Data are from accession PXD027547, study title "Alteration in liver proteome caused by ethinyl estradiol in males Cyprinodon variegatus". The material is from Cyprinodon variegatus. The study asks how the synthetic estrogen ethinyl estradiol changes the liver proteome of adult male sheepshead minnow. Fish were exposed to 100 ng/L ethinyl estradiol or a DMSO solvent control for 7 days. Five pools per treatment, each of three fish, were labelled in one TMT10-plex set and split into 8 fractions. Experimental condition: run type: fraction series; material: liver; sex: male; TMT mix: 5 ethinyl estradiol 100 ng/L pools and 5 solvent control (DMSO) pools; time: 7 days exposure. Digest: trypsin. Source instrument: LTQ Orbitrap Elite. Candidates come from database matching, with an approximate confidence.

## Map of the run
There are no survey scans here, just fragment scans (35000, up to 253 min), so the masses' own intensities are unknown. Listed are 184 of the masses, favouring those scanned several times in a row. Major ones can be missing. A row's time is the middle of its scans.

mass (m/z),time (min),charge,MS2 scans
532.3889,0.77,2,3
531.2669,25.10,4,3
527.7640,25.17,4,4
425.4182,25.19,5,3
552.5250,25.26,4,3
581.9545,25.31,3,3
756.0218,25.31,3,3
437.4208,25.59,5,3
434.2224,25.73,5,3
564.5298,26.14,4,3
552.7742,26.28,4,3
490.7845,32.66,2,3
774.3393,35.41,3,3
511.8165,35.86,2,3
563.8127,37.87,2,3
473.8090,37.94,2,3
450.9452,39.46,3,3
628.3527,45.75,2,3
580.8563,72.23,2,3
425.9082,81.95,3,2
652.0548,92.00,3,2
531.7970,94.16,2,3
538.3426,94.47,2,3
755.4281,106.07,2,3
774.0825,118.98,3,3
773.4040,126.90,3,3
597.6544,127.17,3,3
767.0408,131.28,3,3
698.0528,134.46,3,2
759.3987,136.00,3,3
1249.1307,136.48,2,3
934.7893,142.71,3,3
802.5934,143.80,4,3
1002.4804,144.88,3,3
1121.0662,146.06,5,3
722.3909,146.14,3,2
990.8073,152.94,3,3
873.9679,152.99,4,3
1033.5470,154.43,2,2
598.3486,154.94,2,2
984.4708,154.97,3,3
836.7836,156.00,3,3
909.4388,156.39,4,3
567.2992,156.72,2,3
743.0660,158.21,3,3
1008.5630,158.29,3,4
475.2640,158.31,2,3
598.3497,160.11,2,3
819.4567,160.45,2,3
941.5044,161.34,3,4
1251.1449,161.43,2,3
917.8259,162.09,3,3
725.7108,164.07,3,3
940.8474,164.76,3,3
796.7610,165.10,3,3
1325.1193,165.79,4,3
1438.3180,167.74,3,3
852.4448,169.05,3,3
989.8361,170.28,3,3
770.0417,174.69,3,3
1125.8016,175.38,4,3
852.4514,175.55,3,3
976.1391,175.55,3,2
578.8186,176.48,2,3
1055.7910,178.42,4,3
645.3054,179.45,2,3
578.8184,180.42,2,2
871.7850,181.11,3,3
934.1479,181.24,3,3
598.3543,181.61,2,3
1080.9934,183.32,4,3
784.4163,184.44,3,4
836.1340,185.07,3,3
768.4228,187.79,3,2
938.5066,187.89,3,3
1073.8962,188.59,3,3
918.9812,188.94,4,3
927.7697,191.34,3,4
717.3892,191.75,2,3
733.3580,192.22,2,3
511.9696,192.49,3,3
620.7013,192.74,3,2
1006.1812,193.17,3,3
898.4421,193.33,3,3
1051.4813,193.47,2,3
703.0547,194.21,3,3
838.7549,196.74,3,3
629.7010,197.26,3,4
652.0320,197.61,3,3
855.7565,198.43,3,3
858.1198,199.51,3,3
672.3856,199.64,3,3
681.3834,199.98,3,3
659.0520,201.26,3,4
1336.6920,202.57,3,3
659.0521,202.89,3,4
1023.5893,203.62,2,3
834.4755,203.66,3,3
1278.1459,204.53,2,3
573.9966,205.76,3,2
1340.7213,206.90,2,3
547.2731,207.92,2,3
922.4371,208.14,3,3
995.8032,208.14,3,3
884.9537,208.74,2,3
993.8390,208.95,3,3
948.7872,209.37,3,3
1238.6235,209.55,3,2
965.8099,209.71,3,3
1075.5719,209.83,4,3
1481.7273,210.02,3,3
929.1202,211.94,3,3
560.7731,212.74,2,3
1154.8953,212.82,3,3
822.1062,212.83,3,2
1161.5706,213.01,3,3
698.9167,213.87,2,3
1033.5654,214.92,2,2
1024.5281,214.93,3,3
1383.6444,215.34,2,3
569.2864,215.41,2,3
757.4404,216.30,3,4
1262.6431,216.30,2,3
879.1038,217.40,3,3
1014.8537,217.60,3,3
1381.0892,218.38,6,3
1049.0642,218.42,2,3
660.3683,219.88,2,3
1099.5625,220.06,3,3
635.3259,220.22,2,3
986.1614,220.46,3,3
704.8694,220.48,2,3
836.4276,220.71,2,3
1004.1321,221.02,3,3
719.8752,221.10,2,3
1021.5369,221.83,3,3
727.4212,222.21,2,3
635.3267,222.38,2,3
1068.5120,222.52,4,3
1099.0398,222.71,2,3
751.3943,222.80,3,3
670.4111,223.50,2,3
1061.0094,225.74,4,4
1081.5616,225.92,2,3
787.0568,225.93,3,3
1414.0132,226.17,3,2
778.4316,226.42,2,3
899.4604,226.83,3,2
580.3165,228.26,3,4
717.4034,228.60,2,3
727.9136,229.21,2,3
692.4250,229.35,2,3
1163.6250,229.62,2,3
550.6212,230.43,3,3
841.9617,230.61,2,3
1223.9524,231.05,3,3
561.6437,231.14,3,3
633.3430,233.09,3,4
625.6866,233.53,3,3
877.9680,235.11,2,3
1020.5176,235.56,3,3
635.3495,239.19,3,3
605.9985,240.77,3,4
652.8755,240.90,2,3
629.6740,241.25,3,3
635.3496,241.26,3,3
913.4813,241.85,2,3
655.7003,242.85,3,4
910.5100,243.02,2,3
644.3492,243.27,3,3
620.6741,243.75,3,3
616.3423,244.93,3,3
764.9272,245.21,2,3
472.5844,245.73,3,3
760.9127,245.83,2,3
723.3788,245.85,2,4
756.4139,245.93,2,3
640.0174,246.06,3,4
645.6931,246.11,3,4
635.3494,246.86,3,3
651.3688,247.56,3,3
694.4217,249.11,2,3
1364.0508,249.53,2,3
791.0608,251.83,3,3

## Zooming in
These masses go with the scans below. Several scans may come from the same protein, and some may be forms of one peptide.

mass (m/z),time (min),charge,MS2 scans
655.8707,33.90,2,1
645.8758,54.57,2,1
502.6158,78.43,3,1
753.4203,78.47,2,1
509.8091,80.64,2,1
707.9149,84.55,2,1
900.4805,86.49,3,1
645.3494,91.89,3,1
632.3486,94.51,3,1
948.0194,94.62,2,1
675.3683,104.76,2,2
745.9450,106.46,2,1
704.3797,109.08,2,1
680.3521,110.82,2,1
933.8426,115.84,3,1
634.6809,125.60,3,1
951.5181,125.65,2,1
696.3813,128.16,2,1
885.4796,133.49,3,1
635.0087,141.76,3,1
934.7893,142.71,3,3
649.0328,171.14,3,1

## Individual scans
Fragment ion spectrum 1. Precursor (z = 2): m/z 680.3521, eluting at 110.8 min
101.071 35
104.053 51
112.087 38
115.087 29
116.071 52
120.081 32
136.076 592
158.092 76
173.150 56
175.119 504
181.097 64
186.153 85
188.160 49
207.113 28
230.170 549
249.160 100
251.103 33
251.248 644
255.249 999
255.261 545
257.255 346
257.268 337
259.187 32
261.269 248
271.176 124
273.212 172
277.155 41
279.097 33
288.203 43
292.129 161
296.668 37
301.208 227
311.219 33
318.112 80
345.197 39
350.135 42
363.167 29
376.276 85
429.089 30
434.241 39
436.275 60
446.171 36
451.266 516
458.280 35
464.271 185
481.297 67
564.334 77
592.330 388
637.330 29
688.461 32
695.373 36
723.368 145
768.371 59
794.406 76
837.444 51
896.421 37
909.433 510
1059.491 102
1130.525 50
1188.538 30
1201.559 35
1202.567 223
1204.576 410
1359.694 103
What each peak is:
- 175.119: y1
- 288.203: y2
- 451.266: y3
- 637.330: y5
- 768.371: y6
- 896.421: y7
- 1059.491: y8
- 301.208: b1
- 464.271: b2
- 592.330: b3
- 723.368: b4
- 794.406: b5
- 909.433: b6
- 158.092: y1-NH3
- 271.176: y2-NH3
- 434.241: y3-NH3
- 273.212: a1
- 436.275: a2
- 564.334: a3
- 695.373: a4
- 1359.694: precursor
- 318.112: MAD internal
- 350.135: ADY internal
- 446.171: QMAD internal
- 101.071: imm Q
- 104.053: imm M
- 112.087: imm R-NH3
- 136.076: imm Y
- 230.170: cleaved tag
Match: (tmt)-AYQMADYLR
Match probability: 0.99
Protein: Profilin (A0A3Q2DDB5)

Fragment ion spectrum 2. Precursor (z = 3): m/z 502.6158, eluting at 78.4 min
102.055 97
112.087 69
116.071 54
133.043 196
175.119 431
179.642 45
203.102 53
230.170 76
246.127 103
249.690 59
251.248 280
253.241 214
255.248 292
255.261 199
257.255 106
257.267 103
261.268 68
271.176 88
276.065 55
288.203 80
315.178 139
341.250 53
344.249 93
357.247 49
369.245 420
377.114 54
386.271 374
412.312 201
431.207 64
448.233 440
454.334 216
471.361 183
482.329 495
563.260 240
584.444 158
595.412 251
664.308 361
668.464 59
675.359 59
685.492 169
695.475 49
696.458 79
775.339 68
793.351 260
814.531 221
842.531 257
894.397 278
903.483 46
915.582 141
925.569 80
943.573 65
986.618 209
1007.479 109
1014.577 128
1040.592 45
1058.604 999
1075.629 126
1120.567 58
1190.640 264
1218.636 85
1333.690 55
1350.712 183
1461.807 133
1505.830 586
What each peak is:
- 175.119: y1
- 288.203: y2
- 448.233: y3
- 563.260: y4
- 664.308: y5
- 793.351: y6
- 894.397: y7
- 1007.479: y8
- 1120.567: y9
- 386.271: b1
- 357.247: b4++
- 842.531: b5
- 943.573: b6
- 1058.604: b7
- 1218.636: b8
- 271.176: y2-NH3
- 431.207: y3-NH3
- 775.339: y6-H2O
- 482.329: b2-NH3
- 595.412: b3-NH3
- 695.475: b4-H2O
- 696.458: b4-NH3
- 925.569: b6-H2O
- 1040.592: b7-H2O
- 471.361: a2
- 584.444: a3
- 814.531: a5
- 915.582: a6
- 1190.640: a8
- 1505.830: precursor
- 276.065: DC(cam) internal
- 377.114: TDC(cam) internal
- 102.055: imm E
- 112.087: imm R-NH3
- 133.043: imm C(cam)
- 230.170: cleaved tag
Match: (tmt)-RLLTETDC(cam)LR
Match probability: 0.99
Protein: 3-hydroxyanthranilate 3,4-dioxygenase (HAAO, A0A3Q2D658)

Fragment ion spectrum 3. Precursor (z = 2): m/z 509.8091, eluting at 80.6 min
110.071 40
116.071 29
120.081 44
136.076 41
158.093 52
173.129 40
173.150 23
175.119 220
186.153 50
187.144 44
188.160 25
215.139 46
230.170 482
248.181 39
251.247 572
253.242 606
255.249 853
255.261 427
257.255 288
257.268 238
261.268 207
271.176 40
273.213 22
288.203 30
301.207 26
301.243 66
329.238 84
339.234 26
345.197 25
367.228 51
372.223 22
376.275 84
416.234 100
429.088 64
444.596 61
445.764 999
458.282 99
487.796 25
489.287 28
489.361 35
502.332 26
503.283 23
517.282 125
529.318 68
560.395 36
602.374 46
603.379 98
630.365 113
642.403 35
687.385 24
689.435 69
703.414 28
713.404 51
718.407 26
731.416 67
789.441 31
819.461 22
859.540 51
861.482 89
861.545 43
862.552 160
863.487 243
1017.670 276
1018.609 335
What each peak is:
- 175.119: y1
- 288.203: y2
- 502.332: y4
- 603.379: y5
- 718.407: y6
- 301.207: b1
- 416.234: b2
- 517.282: b3
- 630.365: b4
- 731.416: b5
- 158.093: y1-NH3
- 271.176: y2-NH3
- 372.223: y3-NH3
- 713.404: b5-H2O
- 273.213: a1
- 489.287: a3
- 602.374: a4
- 703.414: a5
- 1018.609: precursor
- 230.170: cleaved tag
Match: (tmt)-ADTLTLR
Match probability: 0.90
Protein: Septin 2 (A0A3Q2CMR7)

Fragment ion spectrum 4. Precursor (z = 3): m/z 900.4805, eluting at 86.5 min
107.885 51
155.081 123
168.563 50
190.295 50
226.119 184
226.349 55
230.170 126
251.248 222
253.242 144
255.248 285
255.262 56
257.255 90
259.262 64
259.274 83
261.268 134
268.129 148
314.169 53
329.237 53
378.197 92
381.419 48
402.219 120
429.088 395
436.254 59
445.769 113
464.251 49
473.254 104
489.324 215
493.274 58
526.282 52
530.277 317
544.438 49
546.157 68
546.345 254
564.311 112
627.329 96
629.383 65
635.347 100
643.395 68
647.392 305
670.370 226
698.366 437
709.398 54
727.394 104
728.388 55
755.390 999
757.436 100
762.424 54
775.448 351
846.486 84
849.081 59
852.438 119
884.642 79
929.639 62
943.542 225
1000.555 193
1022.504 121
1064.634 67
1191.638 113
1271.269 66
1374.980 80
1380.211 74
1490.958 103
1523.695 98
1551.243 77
What each peak is:
- 402.219: b2
- 473.254: b3
- 530.277: b4
- 698.366: b6
- 755.390: b7
- 852.438: b8
- 670.370: a6
- 727.394: a7
- 226.119: GAP internal
- 230.170: cleaved tag
Match: (tmt)-GDAGAPGPQGPSGAPGPAGPTGVSGPK(tmt)
Match probability: 0.50
Next best: (tmt)-GDAGPAGPQGPSGAPGPAGPTGVSGPK(tmt) (0.10)
Protein: Collagen type II alpha 1 chain (COL2A1, A0A3Q2DZP9), if the peptide is right

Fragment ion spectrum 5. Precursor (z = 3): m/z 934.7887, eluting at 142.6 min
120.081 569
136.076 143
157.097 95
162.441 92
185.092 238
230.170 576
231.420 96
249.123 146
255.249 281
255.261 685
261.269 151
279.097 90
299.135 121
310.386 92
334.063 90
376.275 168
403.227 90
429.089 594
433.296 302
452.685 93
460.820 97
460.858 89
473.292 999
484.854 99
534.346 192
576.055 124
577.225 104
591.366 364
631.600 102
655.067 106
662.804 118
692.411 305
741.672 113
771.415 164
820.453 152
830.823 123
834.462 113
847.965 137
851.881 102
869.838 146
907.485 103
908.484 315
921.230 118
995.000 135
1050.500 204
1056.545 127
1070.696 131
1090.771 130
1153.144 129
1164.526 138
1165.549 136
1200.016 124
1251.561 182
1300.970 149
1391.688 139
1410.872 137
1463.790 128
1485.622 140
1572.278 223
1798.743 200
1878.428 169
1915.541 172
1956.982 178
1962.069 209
What each peak is:
- 376.275: y1
- 433.296: y2
- 534.346: y3
- 591.366: y4
- 692.411: y5
- 908.484: y7
- 1165.549: y20++
- 473.292: b2
- 771.415: b6
- 1164.526: b9
- 1251.561: b10
- 299.135: PSGG internal
- 577.225: PSGGYD internal
- 120.081: imm F
- 136.076: imm Y
- 230.170: cleaved tag
Match: DK(tmt)PSGGYDDSFTTFFSETGTGK(tmt)
Match probability: 0.90
Protein: a variant or close relative of Tubulin alpha chain (A0A3Q2CGU9)

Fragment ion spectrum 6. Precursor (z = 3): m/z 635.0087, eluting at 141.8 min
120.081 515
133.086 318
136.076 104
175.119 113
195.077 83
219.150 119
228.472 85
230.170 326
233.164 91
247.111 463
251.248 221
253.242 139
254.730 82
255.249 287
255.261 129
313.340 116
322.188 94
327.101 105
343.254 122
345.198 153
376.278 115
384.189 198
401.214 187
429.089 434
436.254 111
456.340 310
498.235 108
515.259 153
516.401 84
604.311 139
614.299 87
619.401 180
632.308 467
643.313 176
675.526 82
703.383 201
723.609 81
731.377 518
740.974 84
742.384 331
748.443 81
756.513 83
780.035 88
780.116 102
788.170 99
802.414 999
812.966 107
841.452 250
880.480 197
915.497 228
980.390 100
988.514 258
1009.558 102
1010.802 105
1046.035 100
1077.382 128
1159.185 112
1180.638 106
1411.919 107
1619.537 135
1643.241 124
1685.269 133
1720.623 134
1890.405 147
What each peak is:
- 175.119: y1
- 401.214: y3
- 515.259: y4
- 643.313: y5
- 742.384: y6
- 841.452: y7
- 988.514: y8
- 345.198: b1
- 632.308: b4
- 731.377: b5
- 802.414: b6
- 915.497: b7
- 384.189: y3-NH3
- 498.235: y4-NH3
- 614.299: b4-H2O
- 604.311: a4
- 703.383: a5
- 120.081: imm F
- 230.170: cleaved tag
Match: (tmt)-N(deam)EGTVALFVVQNPER
Match probability: 0.99
Protein: 3-hydroxyanthranilate 3,4-dioxygenase (HAAO, A0A3Q2D658)

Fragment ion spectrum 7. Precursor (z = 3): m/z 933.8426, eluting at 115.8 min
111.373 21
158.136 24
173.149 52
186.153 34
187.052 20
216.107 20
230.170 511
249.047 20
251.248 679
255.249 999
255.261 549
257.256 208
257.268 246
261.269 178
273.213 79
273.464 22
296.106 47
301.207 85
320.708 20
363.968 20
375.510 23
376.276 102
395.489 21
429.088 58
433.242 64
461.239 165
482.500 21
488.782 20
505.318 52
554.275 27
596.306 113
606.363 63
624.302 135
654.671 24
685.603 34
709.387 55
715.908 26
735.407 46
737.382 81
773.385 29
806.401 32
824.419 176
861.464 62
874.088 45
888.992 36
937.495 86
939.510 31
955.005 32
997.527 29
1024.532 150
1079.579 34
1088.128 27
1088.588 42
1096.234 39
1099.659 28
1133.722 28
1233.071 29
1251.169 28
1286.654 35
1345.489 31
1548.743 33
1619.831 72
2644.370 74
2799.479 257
What each peak is:
- 376.276: y1
- 505.318: y2
- 606.363: y3
- 735.407: y4
- 1088.588: y15++
- 301.207: b1
- 461.239: b2
- 624.302: b3
- 737.382: b4
- 824.419: b5
- 937.495: b6
- 1024.532: b7
- 861.464: b11++
- 806.401: b5-H2O
- 273.213: a1
- 433.242: a2
- 596.306: a3
- 709.387: a4
- 230.170: cleaved tag
Match: (tmt)-AC(cam)YLSLSPQK(tmt)DETLETEK(tmt)
Match probability: 0.99
Protein: Actin related protein 1B (A0A3Q2DY54)

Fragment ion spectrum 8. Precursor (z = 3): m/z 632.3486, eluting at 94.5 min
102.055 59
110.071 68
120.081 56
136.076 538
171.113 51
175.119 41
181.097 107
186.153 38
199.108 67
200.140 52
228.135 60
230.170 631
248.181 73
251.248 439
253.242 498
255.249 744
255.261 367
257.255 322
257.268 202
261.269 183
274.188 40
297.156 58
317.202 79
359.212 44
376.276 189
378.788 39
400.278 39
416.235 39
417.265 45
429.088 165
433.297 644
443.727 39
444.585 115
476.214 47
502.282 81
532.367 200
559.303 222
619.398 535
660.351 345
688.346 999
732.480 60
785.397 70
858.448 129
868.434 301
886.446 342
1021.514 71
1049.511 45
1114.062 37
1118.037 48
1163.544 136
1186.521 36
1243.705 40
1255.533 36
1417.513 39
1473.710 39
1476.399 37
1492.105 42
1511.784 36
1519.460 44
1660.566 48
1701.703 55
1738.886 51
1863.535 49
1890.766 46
What each peak is:
- 376.276: y1
- 433.297: y2
- 532.367: y3
- 619.398: y4
- 732.480: y5
- 317.202: b1
- 502.282: b3
- 559.303: b4
- 688.346: b5
- 785.397: b6
- 886.446: b7
- 1049.511: b8
- 1163.544: b9
- 660.351: y10-NH3++
- 868.434: b7-H2O
- 417.265: a2
- 858.448: a7
- 1021.514: a8
- 171.113: PT-CO internal
- 181.097: PT-H2O internal
- 199.108: PT internal
- 200.140: NI-CO internal
- 228.135: NI internal
- 476.214: PTYN internal
- 102.055: imm E
- 136.076: imm Y
- 230.170: cleaved tag
Match: (tmt)-SQGGEPTYNISVGK(tmt)
Match probability: 0.99
Protein: Profilin (A0A3Q2DDB5)

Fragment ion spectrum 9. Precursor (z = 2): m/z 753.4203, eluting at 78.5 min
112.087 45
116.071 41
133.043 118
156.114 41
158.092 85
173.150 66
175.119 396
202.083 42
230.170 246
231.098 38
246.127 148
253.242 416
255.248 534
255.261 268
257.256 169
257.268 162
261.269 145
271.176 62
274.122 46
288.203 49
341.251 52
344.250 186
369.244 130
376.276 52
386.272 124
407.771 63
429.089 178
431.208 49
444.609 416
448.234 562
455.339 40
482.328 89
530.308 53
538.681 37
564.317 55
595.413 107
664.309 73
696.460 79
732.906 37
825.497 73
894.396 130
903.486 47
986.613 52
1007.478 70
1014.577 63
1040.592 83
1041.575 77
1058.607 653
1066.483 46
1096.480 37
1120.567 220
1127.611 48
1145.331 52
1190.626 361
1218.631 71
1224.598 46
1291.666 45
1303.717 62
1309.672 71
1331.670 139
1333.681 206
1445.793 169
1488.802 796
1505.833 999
Same neutral mass as scan 2, at another charge and at about the same time. The peaks in common include that scan's b8, y1, y2, y3, y5, y7, y8 and y9.
What each peak is:
- 175.119: y1
- 288.203: y2
- 448.234: y3
- 664.309: y5
- 894.396: y7
- 1007.478: y8
- 1120.567: y9
- 386.272: b1
- 1058.607: b7
- 1218.631: b8
- 158.092: y1-NH3
- 271.176: y2-NH3
- 431.208: y3-NH3
- 482.328: b2-NH3
- 595.413: b3-NH3
- 696.460: b4-NH3
- 825.497: b5-NH3
- 1040.592: b7-H2O
- 1041.575: b7-NH3
- 1505.833: precursor
- 112.087: imm R-NH3
- 133.043: imm C(cam)
- 230.170: cleaved tag
Match: (tmt)-RLLTETDC(cam)LR
Match probability: 0.99
Protein: 3-hydroxyanthranilate 3,4-dioxygenase (HAAO, A0A3Q2D658)

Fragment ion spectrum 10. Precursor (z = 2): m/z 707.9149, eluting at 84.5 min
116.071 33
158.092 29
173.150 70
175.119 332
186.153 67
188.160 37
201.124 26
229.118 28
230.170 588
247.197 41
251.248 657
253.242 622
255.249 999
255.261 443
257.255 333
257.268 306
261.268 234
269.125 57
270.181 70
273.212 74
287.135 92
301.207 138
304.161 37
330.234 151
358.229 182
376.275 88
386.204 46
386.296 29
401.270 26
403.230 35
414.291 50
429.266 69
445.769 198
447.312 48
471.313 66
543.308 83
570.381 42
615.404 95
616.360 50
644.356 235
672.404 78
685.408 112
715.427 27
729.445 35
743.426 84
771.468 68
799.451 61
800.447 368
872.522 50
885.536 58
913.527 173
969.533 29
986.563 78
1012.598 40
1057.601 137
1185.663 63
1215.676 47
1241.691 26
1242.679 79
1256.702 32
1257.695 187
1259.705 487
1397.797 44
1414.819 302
What each peak is:
- 175.119: y1
- 304.161: y2
- 403.230: y3
- 672.404: y6
- 771.468: y7
- 872.522: y8
- 986.563: y9
- 1057.601: y10
- 358.229: b1
- 429.266: b2
- 543.308: b3
- 644.356: b4
- 743.426: b5
- 800.447: b6
- 913.527: b7
- 1012.598: b8
- 158.092: y1-NH3
- 287.135: y2-NH3
- 386.204: y3-NH3
- 969.533: y9-NH3
- 330.234: a1
- 401.270: a2
- 616.360: a4
- 715.427: a5
- 885.536: a7
- 1414.819: precursor
- 270.181: VGL internal
- 230.170: cleaved tag
Match: (tmt)-QANTVGLVVER
Match probability: 0.99
Protein: 3-hydroxyanthranilate 3,4-dioxygenase (HAAO, A0A3Q2D658)
Apparently also in the isolation window: (tmt)-AIGVDNPAAK(tmt), 2+, precursor 707.43. Ions: y1 376.275, b2 414.291, y2 447.312, b3 471.313, b4 570.381, y4 615.404, b5 685.408, y5 729.445, b6 799.451

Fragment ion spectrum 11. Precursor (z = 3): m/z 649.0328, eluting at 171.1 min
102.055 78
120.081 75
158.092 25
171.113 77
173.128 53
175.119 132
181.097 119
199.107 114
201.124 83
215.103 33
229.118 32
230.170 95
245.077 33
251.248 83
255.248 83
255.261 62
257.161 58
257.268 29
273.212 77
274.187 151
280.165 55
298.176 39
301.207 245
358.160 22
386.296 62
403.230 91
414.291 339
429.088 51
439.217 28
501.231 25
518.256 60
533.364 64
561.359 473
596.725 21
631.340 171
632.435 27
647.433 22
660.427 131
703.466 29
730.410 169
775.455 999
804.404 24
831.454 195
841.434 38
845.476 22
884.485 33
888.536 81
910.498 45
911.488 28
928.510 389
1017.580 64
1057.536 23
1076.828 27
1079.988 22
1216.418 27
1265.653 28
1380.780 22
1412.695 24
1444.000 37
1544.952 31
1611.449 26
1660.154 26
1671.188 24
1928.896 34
What each peak is:
- 175.119: y1
- 274.187: y2
- 403.230: y3
- 518.256: y4
- 631.340: y5
- 730.410: y6
- 831.454: y7
- 928.510: y8
- 301.207: b1
- 414.291: b2
- 561.359: b3
- 660.427: b4
- 775.455: b5
- 888.536: b6
- 1017.580: b7
- 158.092: y1-NH3
- 257.161: y2-NH3
- 501.231: y4-NH3
- 910.498: y8-H2O
- 911.488: y8-NH3
- 273.212: a1
- 386.296: a2
- 533.364: a3
- 632.435: a4
- 171.113: PT-CO internal
- 173.128: TV-CO internal
- 181.097: PT-H2O internal
- 199.107: PT internal
- 201.124: TV internal
- 215.103: VD internal
- 229.118: DL internal
- 245.077: DE internal
- 280.165: PTV-H2O internal
- 298.176: PTV internal
- 358.160: DLE internal
- 102.055: imm E
- 120.081: imm F
- 230.170: cleaved tag
Match: (tmt)-AIFVDLEPTVIDEVR
Match probability: 0.99
Protein: Tubulin alpha chain (A0A3Q2CGU9)

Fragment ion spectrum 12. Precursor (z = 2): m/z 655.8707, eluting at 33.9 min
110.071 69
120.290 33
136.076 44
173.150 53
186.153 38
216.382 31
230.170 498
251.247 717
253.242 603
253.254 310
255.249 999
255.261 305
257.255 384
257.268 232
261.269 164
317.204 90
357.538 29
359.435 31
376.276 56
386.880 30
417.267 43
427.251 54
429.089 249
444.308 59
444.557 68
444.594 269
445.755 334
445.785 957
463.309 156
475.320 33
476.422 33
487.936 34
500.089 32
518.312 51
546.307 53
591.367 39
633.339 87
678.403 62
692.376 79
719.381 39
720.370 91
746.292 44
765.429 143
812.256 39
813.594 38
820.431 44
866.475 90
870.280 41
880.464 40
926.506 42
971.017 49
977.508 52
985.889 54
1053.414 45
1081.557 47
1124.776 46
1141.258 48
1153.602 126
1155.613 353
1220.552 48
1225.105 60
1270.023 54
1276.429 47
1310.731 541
What each peak is:
- 376.276: y1
- 463.309: y2
- 591.367: y3
- 678.403: y4
- 765.429: y5
- 866.475: y6
- 317.204: b1
- 546.307: b3
- 633.339: b4
- 720.370: b5
- 977.508: y7-NH3
- 427.251: b2-H2O
- 417.267: a2
- 518.312: a3
- 692.376: a5
- 1310.731: precursor
- 230.170: cleaved tag
Match: (tmt)-SQTSSQSK(tmt)
Match probability: 0.90
Protein: Protein phosphatase 1 regulatory subunit 37 (A0A3Q2DRW0)

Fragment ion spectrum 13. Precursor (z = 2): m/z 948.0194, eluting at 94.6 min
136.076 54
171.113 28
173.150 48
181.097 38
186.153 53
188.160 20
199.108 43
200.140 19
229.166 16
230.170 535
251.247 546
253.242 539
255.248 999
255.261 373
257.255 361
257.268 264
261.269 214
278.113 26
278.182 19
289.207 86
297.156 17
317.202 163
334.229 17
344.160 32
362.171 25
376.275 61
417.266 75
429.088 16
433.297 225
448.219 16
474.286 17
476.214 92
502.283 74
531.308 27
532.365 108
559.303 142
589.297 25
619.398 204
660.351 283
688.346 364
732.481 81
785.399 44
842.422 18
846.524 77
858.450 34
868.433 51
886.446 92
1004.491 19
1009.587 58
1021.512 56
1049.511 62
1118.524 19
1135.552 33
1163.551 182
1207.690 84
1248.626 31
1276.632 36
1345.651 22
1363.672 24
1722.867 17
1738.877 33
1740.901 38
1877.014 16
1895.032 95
Same neutral mass as scan 8, at another charge and at about the same time. The peaks in common include that scan's b7, b8, b9, y1, y2, y3, y4 and y5.
What each peak is:
- 376.275: y1
- 433.297: y2
- 532.365: y3
- 619.398: y4
- 732.481: y5
- 846.524: y6
- 1009.587: y7
- 1207.690: y9
- 317.202: b1
- 502.283: b3
- 559.303: b4
- 688.346: b5
- 785.399: b6
- 886.446: b7
- 1049.511: b8
- 1163.551: b9
- 1276.632: b10
- 1363.672: b11
- 660.351: y10-NH3++
- 868.433: b7-H2O
- 1345.651: b11-H2O
- 289.207: a1
- 417.266: a2
- 474.286: a3
- 531.308: a4
- 858.450: a7
- 1021.512: a8
- 1135.552: a9
- 1895.032: precursor
- 344.160: PTY-H2O internal
- 362.171: PTY internal
- 476.214: PTYN internal
- 589.297: PTYNI internal
- 136.076: imm Y
- 230.170: cleaved tag
Match: (tmt)-SQGGEPTYNISVGK(tmt)
Match probability: 0.99
Protein: Profilin (A0A3Q2DDB5)

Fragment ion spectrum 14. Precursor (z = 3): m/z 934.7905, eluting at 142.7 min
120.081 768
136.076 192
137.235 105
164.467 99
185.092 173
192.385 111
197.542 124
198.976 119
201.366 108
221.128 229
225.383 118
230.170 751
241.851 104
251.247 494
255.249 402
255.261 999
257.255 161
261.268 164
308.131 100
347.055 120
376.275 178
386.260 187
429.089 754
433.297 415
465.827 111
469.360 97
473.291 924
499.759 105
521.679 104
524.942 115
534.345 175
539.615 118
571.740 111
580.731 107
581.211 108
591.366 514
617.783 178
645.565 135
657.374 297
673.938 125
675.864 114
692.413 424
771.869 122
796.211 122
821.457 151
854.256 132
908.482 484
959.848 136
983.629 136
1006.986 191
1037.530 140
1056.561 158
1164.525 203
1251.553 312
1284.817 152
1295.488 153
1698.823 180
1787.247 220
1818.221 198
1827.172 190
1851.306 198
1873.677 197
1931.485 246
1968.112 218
The same precursor as scan 5 and at about the same time. Recurring here: that scan's b9, b10, y1, y2, y3, y4, y5 and y7.
What each peak is:
- 376.275: y1
- 433.297: y2
- 534.345: y3
- 591.366: y4
- 692.413: y5
- 821.457: y6
- 908.482: y7
- 473.291: b2
- 657.374: b4
- 1164.525: b9
- 1251.553: b10
- 120.081: imm F
- 136.076: imm Y
- 230.170: cleaved tag
Match: DK(tmt)PSGGYDDSFTTFFSETGTGK(tmt)
Match probability: 0.99
Protein: a variant or close relative of Tubulin alpha chain (A0A3Q2CGU9)

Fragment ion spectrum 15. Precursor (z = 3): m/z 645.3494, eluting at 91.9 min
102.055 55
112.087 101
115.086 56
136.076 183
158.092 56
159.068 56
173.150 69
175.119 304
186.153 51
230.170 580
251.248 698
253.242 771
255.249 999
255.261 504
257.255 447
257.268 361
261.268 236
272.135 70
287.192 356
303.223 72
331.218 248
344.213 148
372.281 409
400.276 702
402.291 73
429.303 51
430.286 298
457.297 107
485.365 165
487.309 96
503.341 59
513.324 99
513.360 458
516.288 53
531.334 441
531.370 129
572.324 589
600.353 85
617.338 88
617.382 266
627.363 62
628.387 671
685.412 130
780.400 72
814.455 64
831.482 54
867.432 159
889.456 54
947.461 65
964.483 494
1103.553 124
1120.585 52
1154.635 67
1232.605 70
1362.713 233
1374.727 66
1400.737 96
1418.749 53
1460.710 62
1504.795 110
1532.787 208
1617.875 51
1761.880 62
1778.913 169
What each peak is:
- 175.119: y1
- 516.288: y4
- 617.338: y5
- 780.400: y6
- 867.432: y7
- 964.483: y8
- 1120.585: y9
- 1362.713: y11
- 344.213: b1
- 457.297: b2
- 572.324: b3
- 685.412: b4
- 814.455: b5
- 1154.635: b8
- 1418.749: b10
- 1532.787: b11
- 158.092: y1-NH3
- 272.135: y2-NH3
- 947.461: y8-NH3
- 1103.553: y9-NH3
- 1232.605: y10-NH3
- 1460.710: y12-NH3
- 1400.737: b10-H2O
- 429.303: a2
- 1504.795: a11
- 102.055: imm E
- 112.087: imm R-NH3
- 136.076: imm Y
- 230.170: cleaved tag
Match: (tmt)-NLDIERPSYTNLNR
Match probability: 0.99
Protein: a variant or close relative of Tubulin alpha chain (A0A3Q2CGU9)

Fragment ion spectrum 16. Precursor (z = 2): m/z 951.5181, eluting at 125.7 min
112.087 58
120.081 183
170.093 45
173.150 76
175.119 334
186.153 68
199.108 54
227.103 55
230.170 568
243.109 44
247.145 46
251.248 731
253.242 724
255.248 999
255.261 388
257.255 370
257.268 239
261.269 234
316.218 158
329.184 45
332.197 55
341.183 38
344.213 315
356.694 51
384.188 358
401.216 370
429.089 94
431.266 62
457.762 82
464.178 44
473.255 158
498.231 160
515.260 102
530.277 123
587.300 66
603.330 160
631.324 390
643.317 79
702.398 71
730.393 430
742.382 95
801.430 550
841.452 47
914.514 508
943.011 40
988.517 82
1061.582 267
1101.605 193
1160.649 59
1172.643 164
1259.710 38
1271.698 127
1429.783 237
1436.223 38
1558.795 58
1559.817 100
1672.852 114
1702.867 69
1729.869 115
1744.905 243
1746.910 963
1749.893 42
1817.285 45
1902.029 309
Against scan 6, this peptide measures about 0.98 Da lighter. Recurring here: scan 6's y1, y3, y4, y5, y6, y7 and y8. Moved by the same mass: that scan's b1 to 344.213, b4 to 631.324, b5 to 730.393, b6 to 801.430, b7 to 914.514.
What each peak is:
- 175.119: y1
- 401.216: y3
- 515.260: y4
- 643.317: y5
- 742.382: y6
- 841.452: y7
- 988.517: y8
- 1101.605: y9
- 1172.643: y10
- 1429.783: y13
- 344.213: b1
- 473.255: b2
- 530.277: b3
- 631.324: b4
- 730.393: b5
- 801.430: b6
- 914.514: b7
- 1061.582: b8
- 1160.649: b9
- 1259.710: b10
- 384.188: y3-NH3
- 498.231: y4-NH3
- 316.218: a1
- 603.330: a4
- 702.398: a5
- 943.011: precursor-NH3++
- 1902.029: precursor
- 199.108: PE-CO internal
- 227.103: PE internal
- 243.109: QN internal
- 247.145: FV internal
- 329.184: GTVA internal
- 332.197: ALF internal
- 431.266: VALF internal
- 112.087: imm R-NH3
- 120.081: imm F
- 230.170: cleaved tag
Match: (tmt)-NEGTVALFVVQNPER
Match probability: 0.99
Protein: 3-hydroxyanthranilate 3,4-dioxygenase (HAAO, A0A3Q2D658)

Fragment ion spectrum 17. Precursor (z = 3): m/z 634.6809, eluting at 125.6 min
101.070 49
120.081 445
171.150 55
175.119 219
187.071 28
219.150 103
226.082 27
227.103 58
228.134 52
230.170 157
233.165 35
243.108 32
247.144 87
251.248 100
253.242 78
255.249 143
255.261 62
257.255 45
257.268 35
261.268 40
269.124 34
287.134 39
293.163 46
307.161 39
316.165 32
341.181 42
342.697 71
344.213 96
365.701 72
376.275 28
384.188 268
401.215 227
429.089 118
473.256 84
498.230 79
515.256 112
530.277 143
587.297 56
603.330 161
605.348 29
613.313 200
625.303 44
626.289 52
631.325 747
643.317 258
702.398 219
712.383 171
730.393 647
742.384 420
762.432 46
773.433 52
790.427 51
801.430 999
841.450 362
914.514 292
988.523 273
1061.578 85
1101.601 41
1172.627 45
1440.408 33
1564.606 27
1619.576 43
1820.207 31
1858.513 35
The same neutral mass as scan 16, at another charge and at about the same time. Recurring here: scan 16's y1, y3, y4, y5, y6, y7, y8 and y9.
What each peak is:
- 175.119: y1
- 401.215: y3
- 515.256: y4
- 643.317: y5
- 742.384: y6
- 841.450: y7
- 988.523: y8
- 1101.601: y9
- 344.213: b1
- 473.256: b2
- 530.277: b3
- 631.325: b4
- 730.393: b5
- 801.430: b6
- 914.514: b7
- 1061.578: b8
- 287.134: y2-NH3
- 384.188: y3-NH3
- 498.230: y4-NH3
- 625.303: y5-H2O
- 626.289: y5-NH3
- 613.313: b4-H2O
- 712.383: b5-H2O
- 603.330: a4
- 702.398: a5
- 773.433: a6
- 187.071: EG internal
- 219.150: FV-CO internal
- 227.103: PE internal
- 228.134: VQ internal
- 243.108: QN internal
- 247.144: FV internal
- 101.070: imm Q
- 120.081: imm F
- 230.170: cleaved tag
Match: (tmt)-NEGTVALFVVQNPER
Match probability: 0.99
Protein: 3-hydroxyanthranilate 3,4-dioxygenase (HAAO, A0A3Q2D658)

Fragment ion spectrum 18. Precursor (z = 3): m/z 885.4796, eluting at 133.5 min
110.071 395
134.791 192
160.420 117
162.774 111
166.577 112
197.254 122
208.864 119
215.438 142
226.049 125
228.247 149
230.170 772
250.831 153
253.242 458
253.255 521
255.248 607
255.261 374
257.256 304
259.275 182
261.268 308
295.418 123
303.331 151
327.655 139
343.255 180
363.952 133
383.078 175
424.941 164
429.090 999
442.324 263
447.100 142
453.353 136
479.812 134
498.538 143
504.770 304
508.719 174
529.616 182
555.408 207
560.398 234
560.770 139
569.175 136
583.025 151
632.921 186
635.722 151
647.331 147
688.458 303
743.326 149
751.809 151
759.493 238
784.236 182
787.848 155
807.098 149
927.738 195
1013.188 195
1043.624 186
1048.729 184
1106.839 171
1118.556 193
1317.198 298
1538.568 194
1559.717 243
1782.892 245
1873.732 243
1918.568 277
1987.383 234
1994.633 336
What each peak is:
- 560.398: y3
- 688.458: y4
- 759.493: y5
- 343.255: b1
- 442.324: b2
- 555.408: b3
- 110.071: imm H
- 230.170: cleaved tag
Match: (tmt)-IVITGDC(cam)DIDHDQALAQAIK(tmt)
Match probability: 0.90
Protein: Erythrocyte membrane protein band 4.1 like 2 (A0A3Q2DFT0)

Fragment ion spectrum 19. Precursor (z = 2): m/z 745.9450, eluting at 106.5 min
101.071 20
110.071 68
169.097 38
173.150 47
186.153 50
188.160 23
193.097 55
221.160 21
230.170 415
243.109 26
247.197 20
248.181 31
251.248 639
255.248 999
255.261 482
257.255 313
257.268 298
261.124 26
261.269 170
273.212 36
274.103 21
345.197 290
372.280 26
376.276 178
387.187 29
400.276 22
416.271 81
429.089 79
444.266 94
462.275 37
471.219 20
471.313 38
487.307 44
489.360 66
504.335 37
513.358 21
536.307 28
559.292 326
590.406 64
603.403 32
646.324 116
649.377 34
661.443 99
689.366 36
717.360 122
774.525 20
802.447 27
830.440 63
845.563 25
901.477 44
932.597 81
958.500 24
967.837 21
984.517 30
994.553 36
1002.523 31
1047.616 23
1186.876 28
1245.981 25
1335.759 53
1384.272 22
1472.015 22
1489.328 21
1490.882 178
What each peak is:
- 376.276: y1
- 489.360: y2
- 590.406: y3
- 661.443: y4
- 774.525: y5
- 845.563: y6
- 932.597: y7
- 1047.616: y8
- 345.197: b1
- 444.266: b2
- 559.292: b3
- 646.324: b4
- 717.360: b5
- 830.440: b6
- 901.477: b7
- 1002.523: b8
- 984.517: b8-H2O
- 416.271: a2
- 689.366: a5
- 802.447: a6
- 1490.882: precursor
- 274.103: N(deam)SA internal
- 387.187: N(deam)SAI internal
- 230.170: cleaved tag
Match: (tmt)-DVN(deam)SAIATIK(tmt)
Match probability: 0.99
Protein: Tubulin alpha chain (A0A3Q2CGU9)

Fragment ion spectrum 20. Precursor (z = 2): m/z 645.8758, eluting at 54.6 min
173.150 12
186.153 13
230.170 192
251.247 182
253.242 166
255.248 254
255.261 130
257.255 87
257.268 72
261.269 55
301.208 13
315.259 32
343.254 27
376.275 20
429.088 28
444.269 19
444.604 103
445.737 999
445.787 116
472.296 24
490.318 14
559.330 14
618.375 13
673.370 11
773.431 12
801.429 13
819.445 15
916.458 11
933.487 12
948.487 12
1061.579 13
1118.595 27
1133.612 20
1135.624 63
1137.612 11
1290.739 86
What each peak is:
- 376.275: y1
- 490.318: y2
- 618.375: y3
- 819.445: y5
- 948.487: y6
- 343.254: b1
- 472.296: b2
- 559.330: b3
- 673.370: b4
- 801.429: b5
- 315.259: a1
- 773.431: a5
- 1290.739: precursor
- 230.170: cleaved tag
Match: (tmt)-LESNQNK(tmt)
Match probability: 0.90
Protein: Erythrocyte membrane protein band 4.1 like 2 (A0A3Q2DFT0)

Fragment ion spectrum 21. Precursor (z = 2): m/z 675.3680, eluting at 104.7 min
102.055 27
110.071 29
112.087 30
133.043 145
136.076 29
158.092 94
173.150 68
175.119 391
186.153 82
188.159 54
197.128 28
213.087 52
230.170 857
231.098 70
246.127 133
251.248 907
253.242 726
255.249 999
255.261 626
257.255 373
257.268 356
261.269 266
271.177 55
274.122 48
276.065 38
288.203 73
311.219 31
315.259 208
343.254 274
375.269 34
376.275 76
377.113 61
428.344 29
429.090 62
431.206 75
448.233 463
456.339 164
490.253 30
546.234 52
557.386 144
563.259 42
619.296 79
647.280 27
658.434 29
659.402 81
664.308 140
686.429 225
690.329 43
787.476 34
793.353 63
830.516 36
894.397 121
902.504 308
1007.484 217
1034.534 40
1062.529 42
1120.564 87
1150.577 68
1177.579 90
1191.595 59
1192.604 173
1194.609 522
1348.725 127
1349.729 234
Relative to scan 2, the neutral mass is about 156.10 Da lighter. Recurring here: scan 2's y1, y2, y3, y4, y5, y6, y7 and y8. Shifted by that mass: that scan's b5 to 686.429 (b4 here), b6 to 787.476 (b5 here), b7 to 902.504 (b6 here), b8 to 1062.529 (b7 here).
What each peak is:
- 175.119: y1
- 288.203: y2
- 448.233: y3
- 563.259: y4
- 664.308: y5
- 793.353: y6
- 894.397: y7
- 1007.484: y8
- 343.254: b1
- 456.339: b2
- 557.386: b3
- 686.429: b4
- 787.476: b5
- 902.504: b6
- 1062.529: b7
- 158.092: y1-NH3
- 271.177: y2-NH3
- 431.206: y3-NH3
- 546.234: y4-NH3
- 647.280: y5-NH3
- 315.259: a1
- 428.344: a2
- 658.434: a4
- 1034.534: a7
- 1349.729: precursor
- 377.113: TDC(cam) internal
- 102.055: imm E
- 112.087: imm R-NH3
- 133.043: imm C(cam)
- 230.170: cleaved tag
Match: (tmt)-LLTETDC(cam)LR
Match probability: 0.99
Protein: 3-hydroxyanthranilate 3,4-dioxygenase (HAAO, A0A3Q2D658)

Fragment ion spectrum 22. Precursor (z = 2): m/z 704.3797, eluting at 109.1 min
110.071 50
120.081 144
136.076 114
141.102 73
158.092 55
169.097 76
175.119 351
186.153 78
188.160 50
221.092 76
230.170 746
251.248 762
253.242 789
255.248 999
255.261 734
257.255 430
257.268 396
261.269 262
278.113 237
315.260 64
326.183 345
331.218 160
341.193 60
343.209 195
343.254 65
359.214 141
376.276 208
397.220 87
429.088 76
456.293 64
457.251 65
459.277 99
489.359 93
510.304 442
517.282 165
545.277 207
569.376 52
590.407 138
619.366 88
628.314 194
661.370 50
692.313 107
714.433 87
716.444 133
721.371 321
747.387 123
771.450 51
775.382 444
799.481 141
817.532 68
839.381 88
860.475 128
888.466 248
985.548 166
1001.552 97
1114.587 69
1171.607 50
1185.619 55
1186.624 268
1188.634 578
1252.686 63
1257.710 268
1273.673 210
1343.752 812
What each peak is:
- 175.119: y1
- 343.209: y3
- 456.293: y4
- 569.376: y5
- 716.444: y6
- 359.214: b1
- 545.277: b3
- 692.313: b4
- 839.381: b5
- 158.092: y1-NH3
- 326.183: y3-NH3
- 799.481: y7-CH4SO
- 985.548: y9-CH4SO
- 628.314: b4-CH4SO
- 775.382: b5-CH4SO
- 888.466: b6-CH4SO
- 1001.552: b7-CH4SO
- 331.218: a1
- 517.282: a3
- 120.081: imm F
- 230.170: cleaved tag
Match: (tmt)-EGEM(ox)FLLPAR
Match probability: 0.99
Protein: 3-hydroxyanthranilate 3,4-dioxygenase (HAAO, A0A3Q2D658)

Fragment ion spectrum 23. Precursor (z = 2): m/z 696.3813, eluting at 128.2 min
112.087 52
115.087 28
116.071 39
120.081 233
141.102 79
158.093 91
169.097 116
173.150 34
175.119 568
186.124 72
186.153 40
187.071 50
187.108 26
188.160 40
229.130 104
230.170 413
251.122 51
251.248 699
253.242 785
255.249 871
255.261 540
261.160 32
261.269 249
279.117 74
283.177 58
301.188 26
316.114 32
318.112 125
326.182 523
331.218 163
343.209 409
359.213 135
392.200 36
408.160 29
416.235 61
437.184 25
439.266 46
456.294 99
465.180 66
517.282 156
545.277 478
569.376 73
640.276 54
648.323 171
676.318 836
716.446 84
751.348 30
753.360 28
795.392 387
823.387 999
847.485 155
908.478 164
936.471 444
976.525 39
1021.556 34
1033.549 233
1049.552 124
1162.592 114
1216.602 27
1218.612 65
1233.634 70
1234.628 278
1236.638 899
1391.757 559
Against scan 22, this peptide measures about 16.00 Da lighter. Recurring here: scan 22's b1, b3, y1, y3, y4, y5 and y6. Moved by the same mass: scan 22's b4 to 676.318, b5 to 823.387.
What each peak is:
- 175.119: y1
- 343.209: y3
- 456.294: y4
- 569.376: y5
- 716.446: y6
- 847.485: y7
- 976.525: y8
- 1033.549: y9
- 517.282: y9++
- 359.213: b1
- 416.235: b2
- 545.277: b3
- 676.318: b4
- 823.387: b5
- 936.471: b6
- 1049.552: b7
- 158.093: y1-NH3
- 229.130: y2-NH3
- 326.182: y3-NH3
- 439.266: y4-NH3
- 331.218: a1
- 648.323: a4
- 795.392: a5
- 908.478: a6
- 1021.556: a7
- 1391.757: precursor
- 141.102: PA-CO internal
- 169.097: PA internal
- 187.071: GE internal
- 251.122: MF-CO internal
- 261.160: FL internal
- 279.117: MF internal
- 318.112: GEM internal
- 392.200: MFL internal
- 408.160: EMF internal
- 465.180: GEMF internal
- 112.087: imm R-NH3
- 120.081: imm F
- 230.170: cleaved tag
Match: (tmt)-EGEMFLLPAR
Match probability: 0.99
Protein: 3-hydroxyanthranilate 3,4-dioxygenase (HAAO, A0A3Q2D658)

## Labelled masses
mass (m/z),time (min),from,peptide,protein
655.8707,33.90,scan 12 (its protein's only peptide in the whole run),(tmt)-SQTSSQSK(tmt),Protein phosphatase 1 regulatory subunit 37 (A0A3Q2DRW0) (rests on one peptide)
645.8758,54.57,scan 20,(tmt)-LESNQNK(tmt),Erythrocyte membrane protein band 4.1 like 2 (A0A3Q2DFT0)
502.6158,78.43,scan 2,(tmt)-RLLTETDC(cam)LR,HAAO
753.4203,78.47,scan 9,(tmt)-RLLTETDC(cam)LR,HAAO
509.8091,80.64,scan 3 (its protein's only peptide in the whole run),(tmt)-ADTLTLR,Septin 2 (A0A3Q2CMR7) (rests on one peptide)
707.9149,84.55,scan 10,(tmt)-QANTVGLVVER,HAAO
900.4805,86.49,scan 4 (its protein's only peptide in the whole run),(tmt)-GDAGAPGPQGPSGAPGPAGPTGVSGPK(tmt) (only a guess),"COL2A1, if the peptide is right (rests on one peptide)"
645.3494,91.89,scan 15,(tmt)-NLDIERPSYTNLNR,a variant or close relative of Tubulin alpha chain (A0A3Q2CGU9)
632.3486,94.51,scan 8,(tmt)-SQGGEPTYNISVGK(tmt),Profilin (A0A3Q2DDB5)
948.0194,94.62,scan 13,(tmt)-SQGGEPTYNISVGK(tmt),Profilin (A0A3Q2DDB5)
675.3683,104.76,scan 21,(tmt)-LLTETDC(cam)LR,HAAO
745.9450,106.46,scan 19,(tmt)-DVN(deam)SAIATIK(tmt),Tubulin alpha chain (A0A3Q2CGU9)
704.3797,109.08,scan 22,(tmt)-EGEM(ox)FLLPAR,HAAO
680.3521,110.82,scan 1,(tmt)-AYQMADYLR,Profilin (A0A3Q2DDB5)
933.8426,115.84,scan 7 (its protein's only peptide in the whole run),(tmt)-AC(cam)YLSLSPQK(tmt)DETLETEK(tmt),Actin related protein 1B (A0A3Q2DY54) (rests on one peptide)
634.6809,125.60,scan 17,(tmt)-NEGTVALFVVQNPER,HAAO
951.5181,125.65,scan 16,(tmt)-NEGTVALFVVQNPER,HAAO
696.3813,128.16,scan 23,(tmt)-EGEMFLLPAR,HAAO
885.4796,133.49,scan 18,(tmt)-IVITGDC(cam)DIDHDQALAQAIK(tmt),Erythrocyte membrane protein band 4.1 like 2 (A0A3Q2DFT0)
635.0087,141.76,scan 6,(tmt)-N(deam)EGTVALFVVQNPER,HAAO
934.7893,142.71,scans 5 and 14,DK(tmt)PSGGYDDSFTTFFSETGTGK(tmt),a variant or close relative of Tubulin alpha chain (A0A3Q2CGU9)
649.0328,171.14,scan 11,(tmt)-AIFVDLEPTVIDEVR,Tubulin alpha chain (A0A3Q2CGU9)

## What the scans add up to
- Scans 1, 8 and 13: 2 peptides of Profilin (A0A3Q2DDB5). These scans cover residues 91-104 and 127-135 of its 139 residues.
- Scans 2, 6, 9, 10, 16, 17, 21, 22 and 23: 5 peptides of 3-hydroxyanthranilate 3,4-dioxygenase (HAAO, A0A3Q2D658). These scans cover residues 82-91, 99-109, 111-120 and 270-284 of its 287 residues.
- Scans 5, 11, 14, 15 and 19: 4 peptides of Tubulin alpha chain (A0A3Q2CGU9) or of its close relatives.
- Scans 18 and 20: 2 peptides of Erythrocyte membrane protein band 4.1 like 2 (A0A3Q2DFT0). These scans cover residues 150-156 and 851-870 of its 897 residues.